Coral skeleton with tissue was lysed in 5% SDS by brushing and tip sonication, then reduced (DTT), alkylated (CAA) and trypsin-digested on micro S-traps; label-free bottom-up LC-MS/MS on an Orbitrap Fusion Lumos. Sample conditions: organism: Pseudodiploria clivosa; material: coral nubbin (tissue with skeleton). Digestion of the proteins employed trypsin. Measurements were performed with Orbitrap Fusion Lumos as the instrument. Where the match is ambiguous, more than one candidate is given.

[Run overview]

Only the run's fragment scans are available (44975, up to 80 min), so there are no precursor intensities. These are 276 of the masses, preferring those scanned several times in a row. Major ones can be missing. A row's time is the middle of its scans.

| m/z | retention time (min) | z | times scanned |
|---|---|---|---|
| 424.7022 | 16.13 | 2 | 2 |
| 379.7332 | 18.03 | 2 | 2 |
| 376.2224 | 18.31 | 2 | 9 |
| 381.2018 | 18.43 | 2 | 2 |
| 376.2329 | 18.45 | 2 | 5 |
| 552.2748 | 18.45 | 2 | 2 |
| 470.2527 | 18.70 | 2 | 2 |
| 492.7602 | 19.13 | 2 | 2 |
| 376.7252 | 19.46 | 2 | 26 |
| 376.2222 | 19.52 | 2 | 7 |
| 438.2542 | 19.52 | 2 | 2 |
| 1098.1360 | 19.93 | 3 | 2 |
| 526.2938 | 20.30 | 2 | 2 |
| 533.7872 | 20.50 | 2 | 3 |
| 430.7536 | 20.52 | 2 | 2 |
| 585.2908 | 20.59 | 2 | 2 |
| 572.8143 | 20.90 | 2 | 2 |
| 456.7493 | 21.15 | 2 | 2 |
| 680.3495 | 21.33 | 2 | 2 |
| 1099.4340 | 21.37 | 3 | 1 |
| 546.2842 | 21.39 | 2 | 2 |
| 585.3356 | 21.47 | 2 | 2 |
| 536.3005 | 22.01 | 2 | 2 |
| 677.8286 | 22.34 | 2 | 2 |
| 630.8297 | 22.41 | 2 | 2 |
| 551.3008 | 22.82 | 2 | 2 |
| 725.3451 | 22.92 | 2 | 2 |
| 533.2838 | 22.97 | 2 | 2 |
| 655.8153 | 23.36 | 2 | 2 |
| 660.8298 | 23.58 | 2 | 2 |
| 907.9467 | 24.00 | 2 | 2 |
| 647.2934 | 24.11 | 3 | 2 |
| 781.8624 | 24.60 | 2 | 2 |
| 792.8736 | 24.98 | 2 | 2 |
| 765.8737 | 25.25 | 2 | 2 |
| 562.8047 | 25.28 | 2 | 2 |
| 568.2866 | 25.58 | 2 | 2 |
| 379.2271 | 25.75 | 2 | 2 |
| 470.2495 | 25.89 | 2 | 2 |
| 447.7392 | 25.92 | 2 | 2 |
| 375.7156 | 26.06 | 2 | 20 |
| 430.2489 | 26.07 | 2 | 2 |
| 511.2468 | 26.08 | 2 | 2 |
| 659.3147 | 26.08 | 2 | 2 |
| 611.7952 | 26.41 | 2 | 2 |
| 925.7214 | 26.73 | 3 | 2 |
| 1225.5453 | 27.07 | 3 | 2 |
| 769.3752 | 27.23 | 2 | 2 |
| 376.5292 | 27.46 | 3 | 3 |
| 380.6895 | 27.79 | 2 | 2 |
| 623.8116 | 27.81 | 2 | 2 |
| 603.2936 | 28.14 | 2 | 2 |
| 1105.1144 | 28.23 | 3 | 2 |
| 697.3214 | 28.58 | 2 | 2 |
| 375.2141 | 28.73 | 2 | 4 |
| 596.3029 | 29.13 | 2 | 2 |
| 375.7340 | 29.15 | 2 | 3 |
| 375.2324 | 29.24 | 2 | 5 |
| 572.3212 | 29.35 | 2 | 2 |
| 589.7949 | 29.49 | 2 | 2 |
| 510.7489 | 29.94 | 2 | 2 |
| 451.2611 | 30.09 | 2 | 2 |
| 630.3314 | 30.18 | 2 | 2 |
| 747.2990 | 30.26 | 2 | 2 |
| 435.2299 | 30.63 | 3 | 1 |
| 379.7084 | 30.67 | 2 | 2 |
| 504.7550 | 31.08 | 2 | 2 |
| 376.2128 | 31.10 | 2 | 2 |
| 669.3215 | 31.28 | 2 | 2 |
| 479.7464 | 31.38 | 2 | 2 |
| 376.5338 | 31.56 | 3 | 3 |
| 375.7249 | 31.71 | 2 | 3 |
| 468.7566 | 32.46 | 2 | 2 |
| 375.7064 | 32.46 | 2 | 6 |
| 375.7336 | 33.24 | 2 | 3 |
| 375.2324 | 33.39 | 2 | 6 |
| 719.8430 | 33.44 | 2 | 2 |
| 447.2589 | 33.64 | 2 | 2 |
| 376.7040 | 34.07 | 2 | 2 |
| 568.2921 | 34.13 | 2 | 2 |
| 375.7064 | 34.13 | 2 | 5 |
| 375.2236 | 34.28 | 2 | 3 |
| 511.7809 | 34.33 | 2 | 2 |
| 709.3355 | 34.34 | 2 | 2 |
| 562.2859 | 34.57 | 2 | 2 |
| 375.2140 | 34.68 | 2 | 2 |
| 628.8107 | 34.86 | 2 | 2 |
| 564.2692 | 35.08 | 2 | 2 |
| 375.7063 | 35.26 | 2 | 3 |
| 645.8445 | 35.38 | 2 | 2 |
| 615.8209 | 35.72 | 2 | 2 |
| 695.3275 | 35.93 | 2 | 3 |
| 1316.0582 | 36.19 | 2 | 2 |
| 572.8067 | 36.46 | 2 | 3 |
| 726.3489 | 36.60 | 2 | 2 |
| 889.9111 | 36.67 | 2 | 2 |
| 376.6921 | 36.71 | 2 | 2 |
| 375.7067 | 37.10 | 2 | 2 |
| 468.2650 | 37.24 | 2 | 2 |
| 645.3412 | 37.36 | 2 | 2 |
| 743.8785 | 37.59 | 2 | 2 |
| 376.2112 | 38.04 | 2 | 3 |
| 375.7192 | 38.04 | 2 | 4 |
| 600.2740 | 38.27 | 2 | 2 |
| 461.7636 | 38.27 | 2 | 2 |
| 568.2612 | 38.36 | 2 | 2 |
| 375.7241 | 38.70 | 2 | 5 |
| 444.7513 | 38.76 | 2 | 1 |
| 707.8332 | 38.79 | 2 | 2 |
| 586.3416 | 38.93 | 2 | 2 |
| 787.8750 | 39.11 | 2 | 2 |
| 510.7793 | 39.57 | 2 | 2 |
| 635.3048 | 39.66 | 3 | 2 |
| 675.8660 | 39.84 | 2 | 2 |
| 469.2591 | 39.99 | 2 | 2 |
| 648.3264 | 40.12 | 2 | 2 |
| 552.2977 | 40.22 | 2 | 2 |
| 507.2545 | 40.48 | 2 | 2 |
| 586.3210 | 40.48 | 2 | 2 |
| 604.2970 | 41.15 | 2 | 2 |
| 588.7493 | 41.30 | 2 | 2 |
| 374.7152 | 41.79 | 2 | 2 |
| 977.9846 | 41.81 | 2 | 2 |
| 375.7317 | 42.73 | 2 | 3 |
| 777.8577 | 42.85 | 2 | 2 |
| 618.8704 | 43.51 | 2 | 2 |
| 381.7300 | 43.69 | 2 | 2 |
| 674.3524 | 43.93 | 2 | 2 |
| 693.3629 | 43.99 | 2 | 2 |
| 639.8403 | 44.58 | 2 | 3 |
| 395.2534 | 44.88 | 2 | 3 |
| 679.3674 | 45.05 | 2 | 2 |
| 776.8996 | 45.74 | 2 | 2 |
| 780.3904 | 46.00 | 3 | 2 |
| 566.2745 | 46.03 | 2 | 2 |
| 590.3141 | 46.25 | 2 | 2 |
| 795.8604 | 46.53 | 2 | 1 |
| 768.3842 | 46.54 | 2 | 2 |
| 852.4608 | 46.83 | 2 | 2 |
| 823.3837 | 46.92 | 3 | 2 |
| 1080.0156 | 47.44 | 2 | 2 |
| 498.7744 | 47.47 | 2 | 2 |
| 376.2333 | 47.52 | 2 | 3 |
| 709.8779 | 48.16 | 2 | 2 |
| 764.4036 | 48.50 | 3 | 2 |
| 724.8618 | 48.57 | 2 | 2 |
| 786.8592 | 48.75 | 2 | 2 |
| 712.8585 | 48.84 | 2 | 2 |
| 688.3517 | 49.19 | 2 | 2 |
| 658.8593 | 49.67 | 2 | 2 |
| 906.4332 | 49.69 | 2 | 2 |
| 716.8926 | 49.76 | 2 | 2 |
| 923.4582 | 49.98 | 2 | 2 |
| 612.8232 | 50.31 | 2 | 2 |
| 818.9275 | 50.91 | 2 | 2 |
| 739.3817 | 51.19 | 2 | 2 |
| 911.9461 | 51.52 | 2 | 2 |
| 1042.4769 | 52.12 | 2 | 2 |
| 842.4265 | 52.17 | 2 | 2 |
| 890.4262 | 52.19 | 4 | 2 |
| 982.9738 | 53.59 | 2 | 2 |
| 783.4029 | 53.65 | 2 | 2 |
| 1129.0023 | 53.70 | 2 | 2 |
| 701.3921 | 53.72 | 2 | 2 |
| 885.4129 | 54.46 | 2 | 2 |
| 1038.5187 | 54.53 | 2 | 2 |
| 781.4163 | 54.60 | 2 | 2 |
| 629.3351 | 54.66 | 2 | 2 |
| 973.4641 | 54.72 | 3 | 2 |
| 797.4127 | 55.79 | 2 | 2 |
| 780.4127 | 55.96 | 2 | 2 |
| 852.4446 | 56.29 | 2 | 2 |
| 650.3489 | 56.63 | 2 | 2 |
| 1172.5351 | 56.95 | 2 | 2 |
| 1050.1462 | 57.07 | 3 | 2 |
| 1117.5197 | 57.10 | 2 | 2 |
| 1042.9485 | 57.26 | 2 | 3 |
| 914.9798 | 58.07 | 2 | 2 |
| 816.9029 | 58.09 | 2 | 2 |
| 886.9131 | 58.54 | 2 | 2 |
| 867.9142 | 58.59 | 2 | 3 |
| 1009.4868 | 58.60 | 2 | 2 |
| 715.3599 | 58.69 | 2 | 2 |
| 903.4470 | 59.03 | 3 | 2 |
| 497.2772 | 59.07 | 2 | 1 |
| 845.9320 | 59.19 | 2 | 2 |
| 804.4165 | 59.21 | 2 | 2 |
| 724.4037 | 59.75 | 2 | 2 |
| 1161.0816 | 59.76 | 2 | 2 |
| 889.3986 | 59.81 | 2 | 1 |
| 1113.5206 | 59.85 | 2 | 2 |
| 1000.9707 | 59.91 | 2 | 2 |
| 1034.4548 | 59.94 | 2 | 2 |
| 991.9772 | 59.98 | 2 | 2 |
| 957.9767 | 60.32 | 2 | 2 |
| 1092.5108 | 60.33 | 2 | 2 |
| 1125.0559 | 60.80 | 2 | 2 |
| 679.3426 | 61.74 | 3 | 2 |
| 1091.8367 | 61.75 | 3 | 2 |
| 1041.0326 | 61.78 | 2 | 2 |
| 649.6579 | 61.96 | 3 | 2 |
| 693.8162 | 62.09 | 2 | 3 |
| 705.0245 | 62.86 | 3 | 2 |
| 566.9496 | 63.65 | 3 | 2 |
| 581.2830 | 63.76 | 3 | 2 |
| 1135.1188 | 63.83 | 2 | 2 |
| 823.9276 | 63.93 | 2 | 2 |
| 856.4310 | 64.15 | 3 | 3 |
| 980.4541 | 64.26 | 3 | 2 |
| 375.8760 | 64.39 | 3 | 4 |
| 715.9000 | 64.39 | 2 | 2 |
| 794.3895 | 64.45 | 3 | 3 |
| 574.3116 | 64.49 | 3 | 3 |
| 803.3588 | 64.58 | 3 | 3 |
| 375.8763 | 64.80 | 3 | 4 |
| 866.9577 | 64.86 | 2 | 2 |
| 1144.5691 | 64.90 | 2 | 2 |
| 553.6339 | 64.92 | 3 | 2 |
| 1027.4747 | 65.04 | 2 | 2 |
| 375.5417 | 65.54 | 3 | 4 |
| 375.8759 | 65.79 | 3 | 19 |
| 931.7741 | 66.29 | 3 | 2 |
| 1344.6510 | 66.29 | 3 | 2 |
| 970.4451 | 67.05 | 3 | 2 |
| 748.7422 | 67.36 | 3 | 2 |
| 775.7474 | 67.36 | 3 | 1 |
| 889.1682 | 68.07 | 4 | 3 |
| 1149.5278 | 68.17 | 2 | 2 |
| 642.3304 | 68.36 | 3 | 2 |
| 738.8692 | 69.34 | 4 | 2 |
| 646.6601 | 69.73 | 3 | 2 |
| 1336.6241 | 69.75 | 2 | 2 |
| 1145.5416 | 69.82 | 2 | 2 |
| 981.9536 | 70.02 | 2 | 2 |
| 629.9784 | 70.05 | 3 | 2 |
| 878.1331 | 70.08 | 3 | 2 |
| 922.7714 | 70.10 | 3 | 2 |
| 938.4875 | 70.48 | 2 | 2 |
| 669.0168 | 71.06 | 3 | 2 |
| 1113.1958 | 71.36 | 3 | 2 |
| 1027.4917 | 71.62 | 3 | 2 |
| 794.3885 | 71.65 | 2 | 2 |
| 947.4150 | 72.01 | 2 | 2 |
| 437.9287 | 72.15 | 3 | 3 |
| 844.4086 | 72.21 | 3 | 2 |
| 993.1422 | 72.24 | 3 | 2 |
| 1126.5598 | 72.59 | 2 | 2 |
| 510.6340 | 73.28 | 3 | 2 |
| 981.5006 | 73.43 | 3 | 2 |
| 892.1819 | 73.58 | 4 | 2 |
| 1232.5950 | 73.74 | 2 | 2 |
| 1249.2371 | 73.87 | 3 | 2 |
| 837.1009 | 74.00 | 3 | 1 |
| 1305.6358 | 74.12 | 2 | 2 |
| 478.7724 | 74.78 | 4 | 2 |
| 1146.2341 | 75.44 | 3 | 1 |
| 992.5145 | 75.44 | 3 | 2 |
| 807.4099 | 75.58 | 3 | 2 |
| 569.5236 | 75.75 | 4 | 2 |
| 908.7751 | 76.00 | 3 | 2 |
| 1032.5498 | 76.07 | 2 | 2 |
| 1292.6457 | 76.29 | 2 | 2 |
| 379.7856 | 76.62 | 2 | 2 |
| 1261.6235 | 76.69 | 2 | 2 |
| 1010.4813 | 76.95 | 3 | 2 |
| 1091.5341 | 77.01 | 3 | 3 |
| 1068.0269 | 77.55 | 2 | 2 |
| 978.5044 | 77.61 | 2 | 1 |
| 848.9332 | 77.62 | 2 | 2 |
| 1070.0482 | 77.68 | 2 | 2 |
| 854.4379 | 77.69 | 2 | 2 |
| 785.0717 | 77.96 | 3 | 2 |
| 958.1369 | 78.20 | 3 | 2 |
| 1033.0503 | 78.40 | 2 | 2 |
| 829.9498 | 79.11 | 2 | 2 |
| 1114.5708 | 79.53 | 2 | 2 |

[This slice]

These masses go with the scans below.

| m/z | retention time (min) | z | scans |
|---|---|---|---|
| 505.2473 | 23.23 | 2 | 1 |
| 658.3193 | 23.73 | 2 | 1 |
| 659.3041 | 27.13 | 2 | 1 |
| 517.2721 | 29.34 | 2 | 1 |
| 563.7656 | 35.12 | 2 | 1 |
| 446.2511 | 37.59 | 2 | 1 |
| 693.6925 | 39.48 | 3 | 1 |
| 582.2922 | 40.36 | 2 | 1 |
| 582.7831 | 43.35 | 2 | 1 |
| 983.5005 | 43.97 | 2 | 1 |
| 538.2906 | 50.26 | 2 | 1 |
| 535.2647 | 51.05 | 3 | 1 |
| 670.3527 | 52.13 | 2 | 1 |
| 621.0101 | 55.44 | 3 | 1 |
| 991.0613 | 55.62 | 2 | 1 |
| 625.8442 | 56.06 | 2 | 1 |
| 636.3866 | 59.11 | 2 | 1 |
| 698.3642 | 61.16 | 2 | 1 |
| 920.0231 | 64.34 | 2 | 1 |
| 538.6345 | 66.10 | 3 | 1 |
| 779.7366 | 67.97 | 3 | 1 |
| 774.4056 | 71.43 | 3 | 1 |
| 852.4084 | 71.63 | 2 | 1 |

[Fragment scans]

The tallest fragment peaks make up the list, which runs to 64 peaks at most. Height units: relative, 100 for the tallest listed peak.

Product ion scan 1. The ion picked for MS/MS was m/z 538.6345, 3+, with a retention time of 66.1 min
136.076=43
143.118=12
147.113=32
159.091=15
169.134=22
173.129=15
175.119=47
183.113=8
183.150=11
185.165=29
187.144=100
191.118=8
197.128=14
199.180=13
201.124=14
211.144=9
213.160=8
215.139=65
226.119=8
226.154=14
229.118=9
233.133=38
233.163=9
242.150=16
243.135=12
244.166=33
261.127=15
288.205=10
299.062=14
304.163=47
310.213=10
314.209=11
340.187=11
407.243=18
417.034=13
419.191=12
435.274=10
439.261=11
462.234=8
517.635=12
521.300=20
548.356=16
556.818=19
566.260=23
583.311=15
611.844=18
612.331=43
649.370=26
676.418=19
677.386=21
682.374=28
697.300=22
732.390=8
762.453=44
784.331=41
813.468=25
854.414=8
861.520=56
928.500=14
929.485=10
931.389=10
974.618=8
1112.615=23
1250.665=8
Sequence: M[+15.9949]LIQALN[+0.9840]HQLFIR
Chance of being right: 99%
Fragment assignments: 175.119 = y1, 288.205 = y2, 435.274 = y3, 548.356 = y4, 676.418 = y5, 813.468 = y6, 407.243 = y6 2+, 928.500 = y7, 521.300 = y8 2+, 1112.615 = y9, 556.818 = y9 2+, 677.386 = y11 2+, 261.127 = b2, 612.331 = y10-NH3 2+, 197.128 = b2-CH4SO, 310.213 = b3-CH4SO, 233.133 = a2

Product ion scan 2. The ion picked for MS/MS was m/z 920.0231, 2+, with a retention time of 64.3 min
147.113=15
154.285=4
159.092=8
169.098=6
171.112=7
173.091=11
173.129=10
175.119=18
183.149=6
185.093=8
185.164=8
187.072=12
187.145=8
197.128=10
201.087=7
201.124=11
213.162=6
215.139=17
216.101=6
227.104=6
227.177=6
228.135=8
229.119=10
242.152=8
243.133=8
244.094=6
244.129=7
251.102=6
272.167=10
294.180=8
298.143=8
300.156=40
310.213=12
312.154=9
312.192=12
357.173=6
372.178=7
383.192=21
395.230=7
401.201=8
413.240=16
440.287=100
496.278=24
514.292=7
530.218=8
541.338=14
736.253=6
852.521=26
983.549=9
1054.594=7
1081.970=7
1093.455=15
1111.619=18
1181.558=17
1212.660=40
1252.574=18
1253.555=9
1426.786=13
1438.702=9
Sequence: DAILTITGAMPTLTPPVK
Chance of being right: 99%
Fragment assignments: 147.113 = y1, 440.287 = y4, 541.338 = y5, 852.521 = y8, 983.549 = y9, 1054.594 = y10, 1111.619 = y11, 1212.660 = y12, 1426.786 = y14, 187.072 = b2, 300.156 = b3, 413.240 = b4, 514.292 = b5, 395.230 = b4-H2O, 496.278 = b5-H2O, 187.145 = internal LT-CO, 197.128 = internal PV, 215.139 = internal LT, 227.177 = internal IL, 294.180 = internal PPV, 312.192 = internal PTL

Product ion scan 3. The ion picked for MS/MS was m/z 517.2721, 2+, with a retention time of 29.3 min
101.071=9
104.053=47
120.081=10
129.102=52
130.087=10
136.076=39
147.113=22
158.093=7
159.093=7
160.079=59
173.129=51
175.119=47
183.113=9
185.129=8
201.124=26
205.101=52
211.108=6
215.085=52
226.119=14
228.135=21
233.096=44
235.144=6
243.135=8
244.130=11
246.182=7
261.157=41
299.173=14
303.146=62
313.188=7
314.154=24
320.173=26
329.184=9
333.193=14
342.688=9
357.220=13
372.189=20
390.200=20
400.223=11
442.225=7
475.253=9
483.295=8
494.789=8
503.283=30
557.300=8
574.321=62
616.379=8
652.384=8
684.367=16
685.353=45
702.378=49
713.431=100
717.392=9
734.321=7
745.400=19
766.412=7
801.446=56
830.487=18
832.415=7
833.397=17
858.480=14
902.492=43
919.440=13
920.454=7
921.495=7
Sequence: MTVQALENK
Chance of being right: 99%
Fragment assignments: 147.113 = y1, 261.157 = y2, 390.200 = y3, 503.283 = y4, 574.321 = y5, 702.378 = y6, 801.446 = y7, 902.492 = y8, 233.096 = b2, 129.102 = y1-H2O, 130.087 = y1-NH3, 244.130 = y2-NH3, 372.189 = y3-H2O, 557.300 = y5-NH3, 684.367 = y6-H2O, 685.353 = y6-NH3, 342.688 = y6-H2O 2+, 215.085 = b2-H2O, 314.154 = b3-H2O, 205.101 = a2, 173.129 = internal TV-CO, 183.113 = internal TV-H2O, 185.129 = internal AL, 201.124 = internal TV, 228.135 = internal VQ, 243.135 = internal LE, 299.173 = internal VQA, 313.188 = internal QAL, 329.184 = internal TVQ, 400.223 = internal TVQA, 101.071 = immonium Q, 104.053 = immonium M
Probable second peptide in the scan: YRPGTVALR (2+), giving 175.119 = y1, 320.173 = b2, 616.379 = y6, 713.431 = y7, 745.400 = b7, 858.480 = b8

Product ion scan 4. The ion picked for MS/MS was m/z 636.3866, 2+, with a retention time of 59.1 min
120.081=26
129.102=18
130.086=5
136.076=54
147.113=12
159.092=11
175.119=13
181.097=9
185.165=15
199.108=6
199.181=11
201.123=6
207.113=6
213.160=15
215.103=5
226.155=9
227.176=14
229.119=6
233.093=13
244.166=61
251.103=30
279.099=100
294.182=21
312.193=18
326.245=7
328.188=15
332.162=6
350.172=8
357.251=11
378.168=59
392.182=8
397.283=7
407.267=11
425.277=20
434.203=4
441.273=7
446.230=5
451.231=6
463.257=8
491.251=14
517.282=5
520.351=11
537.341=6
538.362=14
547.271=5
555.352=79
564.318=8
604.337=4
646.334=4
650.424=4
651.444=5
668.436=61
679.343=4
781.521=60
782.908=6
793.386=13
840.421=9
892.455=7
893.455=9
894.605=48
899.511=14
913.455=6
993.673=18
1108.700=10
Sequence: YDVLILPTIPK
Chance of being right: 99%
Fragment assignments: 147.113 = y1, 244.166 = y2, 357.251 = y3, 555.352 = y5, 668.436 = y6, 781.521 = y7, 894.605 = y8, 993.673 = y9, 1108.700 = y10, 279.099 = b2, 378.168 = b3, 491.251 = b4, 604.337 = b5, 129.102 = y1-H2O, 130.086 = y1-NH3, 226.155 = y2-H2O, 441.273 = y4-NH3, 537.341 = y5-H2O, 650.424 = y6-H2O, 251.103 = a2, 350.172 = a3, 463.257 = a4, 181.097 = internal PT-H2O, 185.165 = internal VL-CO, 199.108 = internal PT, 199.181 = internal LI-CO, 213.160 = internal VL, 215.103 = internal DV, 227.176 = internal LI, 294.182 = internal LPT-H2O, 312.193 = internal LPT, 326.245 = internal VLI, 328.188 = internal DVL, 425.277 = internal ILPT, 136.076 = immonium Y

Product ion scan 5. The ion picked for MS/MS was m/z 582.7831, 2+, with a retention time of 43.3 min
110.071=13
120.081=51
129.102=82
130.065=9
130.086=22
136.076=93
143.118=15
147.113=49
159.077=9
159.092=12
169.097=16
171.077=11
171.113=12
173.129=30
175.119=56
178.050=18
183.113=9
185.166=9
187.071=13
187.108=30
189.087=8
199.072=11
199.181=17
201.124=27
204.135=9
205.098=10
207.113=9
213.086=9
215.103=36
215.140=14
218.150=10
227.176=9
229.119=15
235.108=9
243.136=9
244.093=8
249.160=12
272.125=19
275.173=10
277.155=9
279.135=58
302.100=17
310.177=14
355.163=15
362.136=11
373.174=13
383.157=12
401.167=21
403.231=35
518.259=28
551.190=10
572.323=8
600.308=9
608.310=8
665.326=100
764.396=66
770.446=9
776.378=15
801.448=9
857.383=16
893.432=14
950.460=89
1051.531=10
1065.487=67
Sequence: VN[+0.9840]GEVFDLDR
Chance of being right: 99%
Fragment assignments: 175.119 = y1, 403.231 = y3, 518.259 = y4, 665.326 = y5, 764.396 = y6, 893.432 = y7, 950.460 = y8, 1065.487 = y9, 215.103 = b2, 272.125 = b3, 401.167 = b4, 383.157 = b4-H2O, 187.108 = a2, 373.174 = a4, 159.077 = internal GE-CO, 187.071 = internal GE, 201.124 = internal EV-CO, 229.119 = internal EV, 302.100 = internal N[+0.9840]GE, 120.081 = immonium F

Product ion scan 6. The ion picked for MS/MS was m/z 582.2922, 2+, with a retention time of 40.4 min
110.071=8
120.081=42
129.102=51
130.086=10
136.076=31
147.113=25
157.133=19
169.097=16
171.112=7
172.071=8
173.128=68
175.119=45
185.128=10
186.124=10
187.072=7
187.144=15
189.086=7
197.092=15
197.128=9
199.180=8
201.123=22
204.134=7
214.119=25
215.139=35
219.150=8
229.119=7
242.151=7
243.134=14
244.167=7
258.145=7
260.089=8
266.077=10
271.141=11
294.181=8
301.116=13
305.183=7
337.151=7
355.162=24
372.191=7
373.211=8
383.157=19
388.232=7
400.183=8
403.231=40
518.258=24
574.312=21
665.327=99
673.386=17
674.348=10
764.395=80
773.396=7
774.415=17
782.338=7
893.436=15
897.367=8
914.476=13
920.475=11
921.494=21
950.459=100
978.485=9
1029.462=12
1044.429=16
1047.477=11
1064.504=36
Compared with scan 5, the neutral mass is about 0.98 Da lighter. Recurring here: scan 5's y1, y3, y4, y5, y6, y7 and y8. Shifted by that mass: that scan's b2 to 214.119, b3 to 271.141, b4 to 400.183, y9 to 1064.504.
Sequence: VNGEVFDLDR
Chance of being right: 99%
Fragment assignments: 175.119 = y1, 403.231 = y3, 518.258 = y4, 665.327 = y5, 764.395 = y6, 893.436 = y7, 950.459 = y8, 1064.504 = y9, 214.119 = b2, 271.141 = b3, 400.183 = b4, 1047.477 = y9-NH3, 197.092 = b2-NH3, 383.157 = b4-NH3, 186.124 = a2, 372.191 = a4, 172.071 = internal NG, 187.072 = internal GE, 201.123 = internal EV-CO, 229.119 = internal EV, 301.116 = internal NGE, 120.081 = immonium F

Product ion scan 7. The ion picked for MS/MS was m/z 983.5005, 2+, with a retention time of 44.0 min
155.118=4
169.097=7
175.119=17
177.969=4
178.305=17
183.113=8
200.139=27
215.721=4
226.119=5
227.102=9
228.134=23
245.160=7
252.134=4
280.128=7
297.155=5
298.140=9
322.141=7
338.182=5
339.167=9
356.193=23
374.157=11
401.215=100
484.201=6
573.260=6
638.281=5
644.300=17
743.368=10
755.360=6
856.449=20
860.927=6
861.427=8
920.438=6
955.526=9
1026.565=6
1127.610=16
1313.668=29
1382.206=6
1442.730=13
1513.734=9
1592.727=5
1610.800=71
Sequence: NLQPAEGETAVLVAGDPER
Chance of being right: 99%
Fragment assignments: 175.119 = y1, 401.215 = y3, 573.260 = y5, 644.300 = y6, 743.368 = y7, 856.449 = y8, 955.526 = y9, 1026.565 = y10, 1127.610 = y11, 1313.668 = y13, 1442.730 = y14, 1513.734 = y15, 1610.800 = y16, 228.134 = b2, 356.193 = b3, 860.927 = y17-H2O 2+, 861.427 = y17-NH3 2+, 338.182 = b3-H2O, 339.167 = b3-NH3, 200.139 = a2, 169.097 = internal PA, 226.119 = internal QP, 227.102 = internal PE, 280.128 = internal PAE-H2O, 297.155 = internal QPA, 298.140 = internal PAE, 484.201 = internal PAEGE

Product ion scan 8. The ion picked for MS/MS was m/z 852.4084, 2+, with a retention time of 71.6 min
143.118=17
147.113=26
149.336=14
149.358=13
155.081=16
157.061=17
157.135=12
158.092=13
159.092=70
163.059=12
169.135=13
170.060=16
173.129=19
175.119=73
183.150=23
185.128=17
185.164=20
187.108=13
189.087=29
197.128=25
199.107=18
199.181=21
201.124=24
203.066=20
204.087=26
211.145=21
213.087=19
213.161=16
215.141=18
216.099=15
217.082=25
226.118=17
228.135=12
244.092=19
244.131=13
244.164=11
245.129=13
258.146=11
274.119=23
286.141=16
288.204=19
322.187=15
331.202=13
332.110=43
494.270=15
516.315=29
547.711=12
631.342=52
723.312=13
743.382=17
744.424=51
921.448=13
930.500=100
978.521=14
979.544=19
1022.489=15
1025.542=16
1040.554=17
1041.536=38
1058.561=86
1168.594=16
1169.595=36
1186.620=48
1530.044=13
Sequence: SEDWQQWIDEVLR
Chance of being right: 99%
Fragment assignments: 175.119 = y1, 288.204 = y2, 516.315 = y4, 631.342 = y5, 744.424 = y6, 930.500 = y7, 1058.561 = y8, 1186.620 = y9, 217.082 = b2, 332.110 = b3, 158.092 = y1-NH3, 1040.554 = y8-H2O, 1041.536 = y8-NH3, 1169.595 = y9-NH3, 189.087 = a2, 185.164 = internal VL-CO, 213.161 = internal VL, 159.092 = immonium W

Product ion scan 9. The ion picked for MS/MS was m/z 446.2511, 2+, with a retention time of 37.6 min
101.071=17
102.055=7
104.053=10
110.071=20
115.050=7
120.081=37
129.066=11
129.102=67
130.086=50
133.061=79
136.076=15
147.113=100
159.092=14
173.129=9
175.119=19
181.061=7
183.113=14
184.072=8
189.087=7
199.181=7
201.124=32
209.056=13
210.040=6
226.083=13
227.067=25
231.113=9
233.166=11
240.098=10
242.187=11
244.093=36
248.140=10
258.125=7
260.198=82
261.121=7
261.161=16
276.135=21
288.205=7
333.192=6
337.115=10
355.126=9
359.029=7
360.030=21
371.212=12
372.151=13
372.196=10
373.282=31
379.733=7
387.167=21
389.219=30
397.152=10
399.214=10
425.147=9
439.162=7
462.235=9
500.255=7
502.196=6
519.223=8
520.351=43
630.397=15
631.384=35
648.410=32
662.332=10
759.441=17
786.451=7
Sequence: [+42.0106]-SNQFILK
Chance of being right: 90%
Fragment assignments: 147.113 = y1, 260.198 = y2, 373.282 = y3, 520.351 = y4, 648.410 = y5, 244.093 = b2, 372.151 = b3, 519.223 = b4, 129.102 = y1-H2O, 130.086 = y1-NH3, 242.187 = y2-H2O, 631.384 = y5-NH3, 226.083 = b2-H2O, 227.067 = b2-NH3, 355.126 = b3-NH3, 502.196 = b4-NH3, 102.055 = a1, 233.166 = internal FI-CO, 248.140 = internal QF-CO, 261.161 = internal FI, 276.135 = internal QF, 389.219 = internal QFI, 101.071 = immonium Q, 120.081 = immonium F

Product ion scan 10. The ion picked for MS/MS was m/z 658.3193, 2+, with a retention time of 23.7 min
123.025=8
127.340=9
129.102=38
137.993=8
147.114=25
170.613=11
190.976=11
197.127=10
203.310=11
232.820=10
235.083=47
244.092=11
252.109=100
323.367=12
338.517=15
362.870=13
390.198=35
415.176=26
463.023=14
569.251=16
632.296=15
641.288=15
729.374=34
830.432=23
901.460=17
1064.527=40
Sequence: NHYATPEINEK
Chance of being right: 99%
Fragment assignments: 147.114 = y1, 390.198 = y3, 729.374 = y6, 830.432 = y7, 901.460 = y8, 1064.527 = y9, 252.109 = b2, 415.176 = b3, 129.102 = y1-H2O, 235.083 = b2-NH3, 569.251 = b5-H2O, 244.092 = internal NE

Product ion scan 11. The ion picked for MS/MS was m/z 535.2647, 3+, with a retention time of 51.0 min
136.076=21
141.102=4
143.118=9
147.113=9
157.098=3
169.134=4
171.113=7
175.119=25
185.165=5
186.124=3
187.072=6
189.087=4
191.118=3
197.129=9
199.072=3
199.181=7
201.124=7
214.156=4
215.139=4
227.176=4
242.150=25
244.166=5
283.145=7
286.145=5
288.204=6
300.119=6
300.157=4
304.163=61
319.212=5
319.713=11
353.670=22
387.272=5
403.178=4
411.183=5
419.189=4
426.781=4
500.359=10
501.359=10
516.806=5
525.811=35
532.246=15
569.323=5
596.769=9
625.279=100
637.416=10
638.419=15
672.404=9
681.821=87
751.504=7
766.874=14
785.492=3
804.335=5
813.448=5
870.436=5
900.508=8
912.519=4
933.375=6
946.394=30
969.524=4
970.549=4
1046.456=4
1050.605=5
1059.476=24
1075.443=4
Sequence: no peptide assigned

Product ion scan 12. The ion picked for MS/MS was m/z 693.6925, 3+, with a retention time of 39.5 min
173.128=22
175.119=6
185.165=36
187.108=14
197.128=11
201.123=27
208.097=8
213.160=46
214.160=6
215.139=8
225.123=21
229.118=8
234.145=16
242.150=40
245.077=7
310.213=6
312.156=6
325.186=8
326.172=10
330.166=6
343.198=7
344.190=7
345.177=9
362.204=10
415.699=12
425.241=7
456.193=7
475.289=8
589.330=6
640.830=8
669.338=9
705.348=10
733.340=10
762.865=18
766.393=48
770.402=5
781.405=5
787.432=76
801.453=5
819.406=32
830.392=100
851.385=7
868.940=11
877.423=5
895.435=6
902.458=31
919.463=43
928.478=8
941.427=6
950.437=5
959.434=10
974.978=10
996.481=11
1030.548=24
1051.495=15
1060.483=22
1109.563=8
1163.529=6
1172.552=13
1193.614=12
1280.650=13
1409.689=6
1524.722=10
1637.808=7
Sequence: no confident match

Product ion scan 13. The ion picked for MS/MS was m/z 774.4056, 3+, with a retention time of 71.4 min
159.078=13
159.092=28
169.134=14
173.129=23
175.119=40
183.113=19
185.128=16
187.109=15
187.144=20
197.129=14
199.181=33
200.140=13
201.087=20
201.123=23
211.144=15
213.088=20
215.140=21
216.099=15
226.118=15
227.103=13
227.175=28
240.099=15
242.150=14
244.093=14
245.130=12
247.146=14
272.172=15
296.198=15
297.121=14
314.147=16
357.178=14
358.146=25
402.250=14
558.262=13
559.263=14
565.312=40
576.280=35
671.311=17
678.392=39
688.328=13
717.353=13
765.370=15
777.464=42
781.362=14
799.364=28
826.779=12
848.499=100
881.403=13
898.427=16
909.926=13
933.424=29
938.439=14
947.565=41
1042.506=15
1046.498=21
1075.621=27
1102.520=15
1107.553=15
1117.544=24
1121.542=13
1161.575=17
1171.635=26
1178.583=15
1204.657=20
Sequence: QGQYVPMEIAEQVAVIYAGVR
Chance of being right: 99%
Fragment assignments: 175.119 = y1, 402.250 = y4, 565.312 = y5, 678.392 = y6, 777.464 = y7, 848.499 = y8, 947.565 = y9, 1075.621 = y10, 1204.657 = y11, 314.147 = b3, 576.280 = b5, 933.424 = b8, 1046.498 = b9, 1117.544 = b10, 297.121 = b3-NH3, 558.262 = b5-H2O, 357.178 = internal EQV, 358.146 = internal PME, 671.311 = internal PMEIAE

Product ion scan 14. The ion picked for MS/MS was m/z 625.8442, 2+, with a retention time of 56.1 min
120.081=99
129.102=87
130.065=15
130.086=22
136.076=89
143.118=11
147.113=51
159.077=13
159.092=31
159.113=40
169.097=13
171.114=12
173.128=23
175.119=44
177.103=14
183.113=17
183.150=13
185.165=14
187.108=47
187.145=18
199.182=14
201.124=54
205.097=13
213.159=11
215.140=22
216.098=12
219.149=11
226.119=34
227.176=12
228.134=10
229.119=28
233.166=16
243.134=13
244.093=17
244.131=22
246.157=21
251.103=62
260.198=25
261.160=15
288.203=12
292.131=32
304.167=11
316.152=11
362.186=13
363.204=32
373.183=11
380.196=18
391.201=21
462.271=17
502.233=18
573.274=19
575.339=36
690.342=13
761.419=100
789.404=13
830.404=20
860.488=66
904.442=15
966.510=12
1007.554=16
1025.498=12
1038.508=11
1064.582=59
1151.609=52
Sequence: VSGFVWSEVLK
Chance of being right: 99%
Fragment assignments: 147.113 = y1, 260.198 = y2, 575.339 = y5, 761.419 = y6, 860.488 = y7, 1007.554 = y8, 1064.582 = y9, 1151.609 = y10, 187.108 = b2, 244.131 = b3, 391.201 = b4, 129.102 = y1-H2O, 130.086 = y1-NH3, 169.097 = b2-H2O, 226.119 = b3-H2O, 373.183 = b4-H2O, 159.113 = a2, 363.204 = a4, 177.103 = internal GF-CO, 185.165 = internal VL-CO, 201.124 = internal EV-CO, 205.097 = internal GF, 213.159 = internal VL, 229.119 = internal EV, 292.131 = internal SGF, 304.167 = internal GFV, 316.152 = internal SEV, 502.233 = internal VWSE, 120.081 = immonium F, 159.092 = immonium W

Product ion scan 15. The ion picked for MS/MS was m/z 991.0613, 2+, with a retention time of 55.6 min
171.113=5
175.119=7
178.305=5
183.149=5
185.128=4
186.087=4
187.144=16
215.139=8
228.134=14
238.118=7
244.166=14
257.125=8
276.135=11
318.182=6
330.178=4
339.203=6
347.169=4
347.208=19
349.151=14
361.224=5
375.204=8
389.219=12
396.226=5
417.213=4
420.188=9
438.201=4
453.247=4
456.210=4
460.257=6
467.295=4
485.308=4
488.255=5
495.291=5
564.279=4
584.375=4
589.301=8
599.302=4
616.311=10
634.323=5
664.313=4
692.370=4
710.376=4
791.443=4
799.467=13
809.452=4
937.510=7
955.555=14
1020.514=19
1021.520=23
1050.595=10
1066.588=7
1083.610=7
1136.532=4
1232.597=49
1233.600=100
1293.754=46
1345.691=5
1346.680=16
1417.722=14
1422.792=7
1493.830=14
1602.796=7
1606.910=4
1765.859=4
Sequence: no confident match

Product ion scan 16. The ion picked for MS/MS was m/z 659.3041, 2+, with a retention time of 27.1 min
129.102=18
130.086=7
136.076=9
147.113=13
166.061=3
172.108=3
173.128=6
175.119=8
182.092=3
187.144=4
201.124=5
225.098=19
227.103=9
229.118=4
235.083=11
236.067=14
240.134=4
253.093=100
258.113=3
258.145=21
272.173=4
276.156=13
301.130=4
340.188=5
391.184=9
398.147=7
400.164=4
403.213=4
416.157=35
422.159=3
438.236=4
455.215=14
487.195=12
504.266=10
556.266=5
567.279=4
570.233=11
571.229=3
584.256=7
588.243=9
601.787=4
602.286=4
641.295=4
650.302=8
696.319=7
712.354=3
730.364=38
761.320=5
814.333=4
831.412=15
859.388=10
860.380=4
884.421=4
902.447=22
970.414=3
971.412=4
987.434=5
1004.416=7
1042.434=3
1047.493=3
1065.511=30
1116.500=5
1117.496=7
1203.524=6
Sequence: N[+0.9840]HYATPEIN[+0.9840]EK
Chance of being right: 99%
Fragment assignments: 147.113 = y1, 276.156 = y2, 391.184 = y3, 504.266 = y4, 730.364 = y6, 831.412 = y7, 902.447 = y8, 1065.511 = y9, 601.787 = y10 2+, 253.093 = b2, 416.157 = b3, 487.195 = b4, 588.243 = b5, 814.333 = b7, 129.102 = y1-H2O, 130.086 = y1-NH3, 258.145 = y2-H2O, 712.354 = y6-H2O, 1047.493 = y9-H2O, 235.083 = b2-H2O, 236.067 = b2-NH3, 398.147 = b3-H2O, 570.233 = b5-H2O, 455.215 = b8-H2O 2+, 225.098 = a2, 650.302 = parent-H2O 2+, 201.124 = internal IN[+0.9840]-CO, 227.103 = internal PE, 229.118 = internal IN[+0.9840], 301.130 = internal HY, 340.188 = internal PEI, 584.256 = internal PEIN[+0.9840]E, 136.076 = immonium Y, 602.286 = y10 2+ 13C

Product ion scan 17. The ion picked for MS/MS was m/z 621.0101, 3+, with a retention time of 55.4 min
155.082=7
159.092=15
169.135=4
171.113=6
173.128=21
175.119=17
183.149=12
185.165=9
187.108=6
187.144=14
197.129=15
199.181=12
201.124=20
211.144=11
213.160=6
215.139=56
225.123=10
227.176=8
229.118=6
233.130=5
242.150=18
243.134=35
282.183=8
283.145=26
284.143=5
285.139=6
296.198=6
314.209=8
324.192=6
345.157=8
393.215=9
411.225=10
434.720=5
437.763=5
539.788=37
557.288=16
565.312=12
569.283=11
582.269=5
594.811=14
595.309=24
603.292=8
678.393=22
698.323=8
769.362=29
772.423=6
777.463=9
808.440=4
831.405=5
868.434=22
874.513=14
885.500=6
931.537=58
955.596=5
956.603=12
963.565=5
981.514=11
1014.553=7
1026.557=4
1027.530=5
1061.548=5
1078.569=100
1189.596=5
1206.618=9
Sequence: ELISVLQPLVAEHQER
Chance of being right: 99%
Fragment assignments: 175.119 = y1, 569.283 = y4, 285.139 = y4 2+, 698.323 = y5, 769.362 = y6, 868.434 = y7, 434.720 = y7 2+, 981.514 = y8, 1078.569 = y9, 539.788 = y9 2+, 1206.618 = y10, 243.134 = b2, 1061.548 = y9-NH3, 1189.596 = y10-NH3, 594.811 = y10-H2O 2+, 595.309 = y10-NH3 2+, 225.123 = b2-H2O, 215.139 = a2, 171.113 = internal VA, 173.128 = internal IS-CO, 183.149 = internal PL-CO, 185.165 = internal VL-CO, 187.108 = internal SV, 199.181 = internal LI-CO, 201.124 = internal IS, 211.144 = internal PL, 213.160 = internal VL, 227.176 = internal LI, 242.150 = internal LQ, 296.198 = internal LIS-H2O, 314.209 = internal LIS
Probable second peptide in the scan: YFGPVLNYLR (2+), giving 565.312 = y4, 678.393 = y5, 777.463 = y6, 874.513 = y7, 931.537 = y8

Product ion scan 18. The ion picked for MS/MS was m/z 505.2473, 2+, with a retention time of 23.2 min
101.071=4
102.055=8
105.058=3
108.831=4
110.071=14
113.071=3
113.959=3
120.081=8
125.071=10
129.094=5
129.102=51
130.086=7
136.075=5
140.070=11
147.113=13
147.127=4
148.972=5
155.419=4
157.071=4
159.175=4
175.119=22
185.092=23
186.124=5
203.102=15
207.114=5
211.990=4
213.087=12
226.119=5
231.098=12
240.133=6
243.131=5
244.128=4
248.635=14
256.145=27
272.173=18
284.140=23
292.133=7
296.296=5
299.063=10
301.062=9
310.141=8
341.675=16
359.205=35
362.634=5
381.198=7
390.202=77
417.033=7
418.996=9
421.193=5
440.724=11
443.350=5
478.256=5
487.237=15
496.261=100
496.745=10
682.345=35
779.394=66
Sequence: ETPWHSPR
Chance of being right: 98%
Fragment assignments: 175.119 = y1, 272.173 = y2, 359.205 = y3, 496.261 = y4, 248.635 = y4 2+, 682.345 = y5, 341.675 = y5 2+, 779.394 = y6, 390.202 = y6 2+, 440.724 = y7 2+, 231.098 = b2, 478.256 = y4-H2O, 381.198 = y6-H2O 2+, 213.087 = b2-H2O, 310.141 = b3-H2O, 102.055 = a1, 203.102 = a2, 185.092 = internal SP, 256.145 = internal PW-CO, 284.140 = internal PW, 110.071 = immonium H

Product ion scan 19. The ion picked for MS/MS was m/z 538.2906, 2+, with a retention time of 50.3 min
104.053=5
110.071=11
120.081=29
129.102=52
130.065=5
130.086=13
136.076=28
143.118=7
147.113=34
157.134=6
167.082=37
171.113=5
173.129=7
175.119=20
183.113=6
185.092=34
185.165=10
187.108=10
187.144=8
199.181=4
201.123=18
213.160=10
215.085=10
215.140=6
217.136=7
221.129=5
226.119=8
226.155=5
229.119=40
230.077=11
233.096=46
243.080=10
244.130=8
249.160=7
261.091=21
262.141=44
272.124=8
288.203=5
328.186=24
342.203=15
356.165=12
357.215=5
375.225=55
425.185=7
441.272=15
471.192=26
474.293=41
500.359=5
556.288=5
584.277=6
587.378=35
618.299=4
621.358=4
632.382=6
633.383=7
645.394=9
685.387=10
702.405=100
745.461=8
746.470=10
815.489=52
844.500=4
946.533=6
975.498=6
Sequence: EMIDLVLDK
Chance of being right: 99%
Fragment assignments: 147.113 = y1, 262.141 = y2, 375.225 = y3, 474.293 = y4, 587.378 = y5, 702.405 = y6, 815.489 = y7, 946.533 = y8, 261.091 = b2, 129.102 = y1-H2O, 130.086 = y1-NH3, 244.130 = y2-H2O, 357.215 = y3-H2O, 243.080 = b2-H2O, 356.165 = b3-H2O, 471.192 = b4-H2O, 584.277 = b5-H2O, 233.096 = a2, 185.165 = internal LV-CO, 201.123 = internal ID-CO, 213.160 = internal LV, 229.119 = internal ID, 328.186 = internal DLV, 342.203 = internal IDL, 441.272 = internal IDLV, 104.053 = immonium M

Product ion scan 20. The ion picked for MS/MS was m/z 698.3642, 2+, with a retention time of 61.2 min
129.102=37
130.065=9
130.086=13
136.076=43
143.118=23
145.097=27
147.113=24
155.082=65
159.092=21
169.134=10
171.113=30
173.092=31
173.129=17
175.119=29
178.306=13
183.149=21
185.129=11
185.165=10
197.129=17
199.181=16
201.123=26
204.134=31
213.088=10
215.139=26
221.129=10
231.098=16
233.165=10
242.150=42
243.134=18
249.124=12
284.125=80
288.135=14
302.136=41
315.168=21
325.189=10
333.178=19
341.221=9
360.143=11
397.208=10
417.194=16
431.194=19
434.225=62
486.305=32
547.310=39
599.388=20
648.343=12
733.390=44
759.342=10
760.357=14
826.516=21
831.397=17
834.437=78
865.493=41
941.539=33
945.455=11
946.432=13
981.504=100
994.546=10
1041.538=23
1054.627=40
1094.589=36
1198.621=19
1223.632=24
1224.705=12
Sequence: ATELFTWLTEGK
Chance of being right: 99%
Fragment assignments: 147.113 = y1, 204.134 = y2, 333.178 = y3, 434.225 = y4, 547.310 = y5, 733.390 = y6, 834.437 = y7, 981.504 = y8, 1094.589 = y9, 1223.632 = y10, 173.092 = b2, 302.136 = b3, 129.102 = y1-H2O, 130.086 = y1-NH3, 315.168 = y3-H2O, 155.082 = b2-H2O, 284.125 = b3-H2O, 397.208 = b4-H2O, 831.397 = b7-H2O, 145.097 = a2, 197.129 = internal LT-H2O, 213.088 = internal TE-H2O, 215.139 = internal LT, 221.129 = internal FT-CO, 231.098 = internal TE, 243.134 = internal EL, 249.124 = internal FT, 288.135 = internal TW, 159.092 = immonium W

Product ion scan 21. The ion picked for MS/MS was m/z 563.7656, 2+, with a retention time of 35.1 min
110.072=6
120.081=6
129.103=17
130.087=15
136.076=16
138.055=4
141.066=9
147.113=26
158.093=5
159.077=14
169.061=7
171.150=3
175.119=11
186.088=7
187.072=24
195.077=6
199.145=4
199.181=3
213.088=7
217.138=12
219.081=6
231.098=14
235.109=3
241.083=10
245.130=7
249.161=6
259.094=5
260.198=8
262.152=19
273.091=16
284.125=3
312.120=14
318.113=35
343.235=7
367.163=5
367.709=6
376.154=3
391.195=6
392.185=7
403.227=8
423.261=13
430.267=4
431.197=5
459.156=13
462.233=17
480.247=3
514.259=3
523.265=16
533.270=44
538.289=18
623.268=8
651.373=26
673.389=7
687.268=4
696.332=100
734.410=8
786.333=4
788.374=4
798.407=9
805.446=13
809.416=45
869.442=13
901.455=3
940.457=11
Sequence: DAMLYAAESR
Chance of being right: 99%
Fragment assignments: 175.119 = y1, 262.152 = y2, 391.195 = y3, 462.233 = y4, 533.270 = y5, 696.332 = y6, 809.416 = y7, 940.457 = y8, 187.072 = b2, 318.113 = b3, 431.197 = b4, 158.093 = y1-NH3, 169.061 = b2-H2O, 159.077 = a2, 235.109 = internal YA, 136.076 = immonium Y

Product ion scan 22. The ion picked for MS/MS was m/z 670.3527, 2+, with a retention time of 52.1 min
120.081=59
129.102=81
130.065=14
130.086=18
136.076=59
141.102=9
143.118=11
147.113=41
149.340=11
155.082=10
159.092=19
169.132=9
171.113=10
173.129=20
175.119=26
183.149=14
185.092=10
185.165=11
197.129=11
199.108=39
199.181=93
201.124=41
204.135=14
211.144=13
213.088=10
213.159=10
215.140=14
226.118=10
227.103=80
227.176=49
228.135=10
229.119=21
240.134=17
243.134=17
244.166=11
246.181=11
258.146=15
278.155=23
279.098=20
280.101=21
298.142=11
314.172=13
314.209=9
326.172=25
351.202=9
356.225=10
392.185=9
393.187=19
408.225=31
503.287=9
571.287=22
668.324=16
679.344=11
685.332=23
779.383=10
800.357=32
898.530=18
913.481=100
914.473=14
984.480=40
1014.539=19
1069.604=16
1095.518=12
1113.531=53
Sequence: PEVTPEALEQVK
Chance of being right: 70%
Fragment assignments: 147.113 = y1, 246.181 = y2, 503.287 = y4, 913.481 = y8, 1014.539 = y9, 227.103 = b2, 326.172 = b3, 129.102 = y1-H2O, 130.086 = y1-NH3, 199.108 = a2, 298.142 = internal PEA, 314.172 = internal EAL, 668.324 = internal PEALEQ

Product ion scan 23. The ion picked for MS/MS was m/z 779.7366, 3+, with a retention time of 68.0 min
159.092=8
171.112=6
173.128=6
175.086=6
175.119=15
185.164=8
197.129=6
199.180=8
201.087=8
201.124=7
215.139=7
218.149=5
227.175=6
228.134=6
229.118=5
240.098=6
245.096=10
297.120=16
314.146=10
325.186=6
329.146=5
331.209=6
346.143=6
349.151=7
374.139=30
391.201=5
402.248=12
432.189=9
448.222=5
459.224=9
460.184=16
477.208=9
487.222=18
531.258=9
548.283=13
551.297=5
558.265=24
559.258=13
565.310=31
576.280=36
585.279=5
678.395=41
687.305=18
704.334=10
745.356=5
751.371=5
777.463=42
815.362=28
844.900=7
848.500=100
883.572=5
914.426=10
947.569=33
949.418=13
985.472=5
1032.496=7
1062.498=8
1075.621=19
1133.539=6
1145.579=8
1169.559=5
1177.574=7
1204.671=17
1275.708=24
Compared with scan 13, this peptide measures about 15.99 Da heavier. Recurring here: scan 13's y4, y5, y6, y7, y8, y9, y10 and y11. Moved by the same mass: scan 13's b8 to 949.418, b9 to 1062.498, b10 to 1133.539.
Sequence: QGQYVPM[+15.9949]EIAEQVAVIYAGVR
Chance of being right: 99%
Fragment assignments: 175.119 = y1, 331.209 = y3, 402.248 = y4, 565.310 = y5, 678.395 = y6, 777.463 = y7, 848.500 = y8, 947.569 = y9, 1075.621 = y10, 1204.671 = y11, 1275.708 = y12, 314.146 = b3, 477.208 = b4, 576.280 = b5, 949.418 = b8, 1062.498 = b9, 1133.539 = b10, 548.283 = y5-NH3, 297.120 = b3-NH3, 460.184 = b4-NH3, 558.265 = b5-H2O, 559.258 = b5-NH3, 171.112 = internal VA, 197.129 = internal VP, 201.087 = internal AE, 228.134 = internal QV, 245.096 = internal PM[+15.9949], 329.146 = internal AEQ, 349.151 = internal GQY, 374.139 = internal PM[+15.9949]E, 391.201 = internal QYV, 448.222 = internal GQYV, 487.222 = internal PM[+15.9949]EI, 687.305 = internal PM[+15.9949]EIAE

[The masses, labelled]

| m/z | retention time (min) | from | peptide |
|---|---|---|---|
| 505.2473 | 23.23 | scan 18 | ETPWHSPR |
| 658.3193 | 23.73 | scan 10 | NHYATPEINEK |
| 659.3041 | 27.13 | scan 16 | N[+0.9840]HYATPEIN[+0.9840]EK |
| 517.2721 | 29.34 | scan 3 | MTVQALENK |
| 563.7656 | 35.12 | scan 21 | DAMLYAAESR |
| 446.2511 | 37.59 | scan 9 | [+42.0106]-SNQFILK |
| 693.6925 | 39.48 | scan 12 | unassigned |
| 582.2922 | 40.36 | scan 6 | VNGEVFDLDR |
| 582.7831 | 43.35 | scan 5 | VN[+0.9840]GEVFDLDR |
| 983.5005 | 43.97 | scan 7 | NLQPAEGETAVLVAGDPER |
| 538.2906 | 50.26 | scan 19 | EMIDLVLDK |
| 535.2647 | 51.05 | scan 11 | unassigned |
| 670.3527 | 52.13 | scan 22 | PEVTPEALEQVK (uncertain) |
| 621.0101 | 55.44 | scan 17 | ELISVLQPLVAEHQER |
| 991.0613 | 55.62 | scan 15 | unassigned |
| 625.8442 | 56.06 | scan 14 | VSGFVWSEVLK |
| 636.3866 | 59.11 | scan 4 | YDVLILPTIPK |
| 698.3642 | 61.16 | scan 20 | ATELFTWLTEGK |
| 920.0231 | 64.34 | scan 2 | DAILTITGAMPTLTPPVK |
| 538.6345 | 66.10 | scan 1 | M[+15.9949]LIQALN[+0.9840]HQLFIR |
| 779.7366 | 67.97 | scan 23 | QGQYVPM[+15.9949]EIAEQVAVIYAGVR |
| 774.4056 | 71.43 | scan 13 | QGQYVPMEIAEQVAVIYAGVR |
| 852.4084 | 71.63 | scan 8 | SEDWQQWIDEVLR |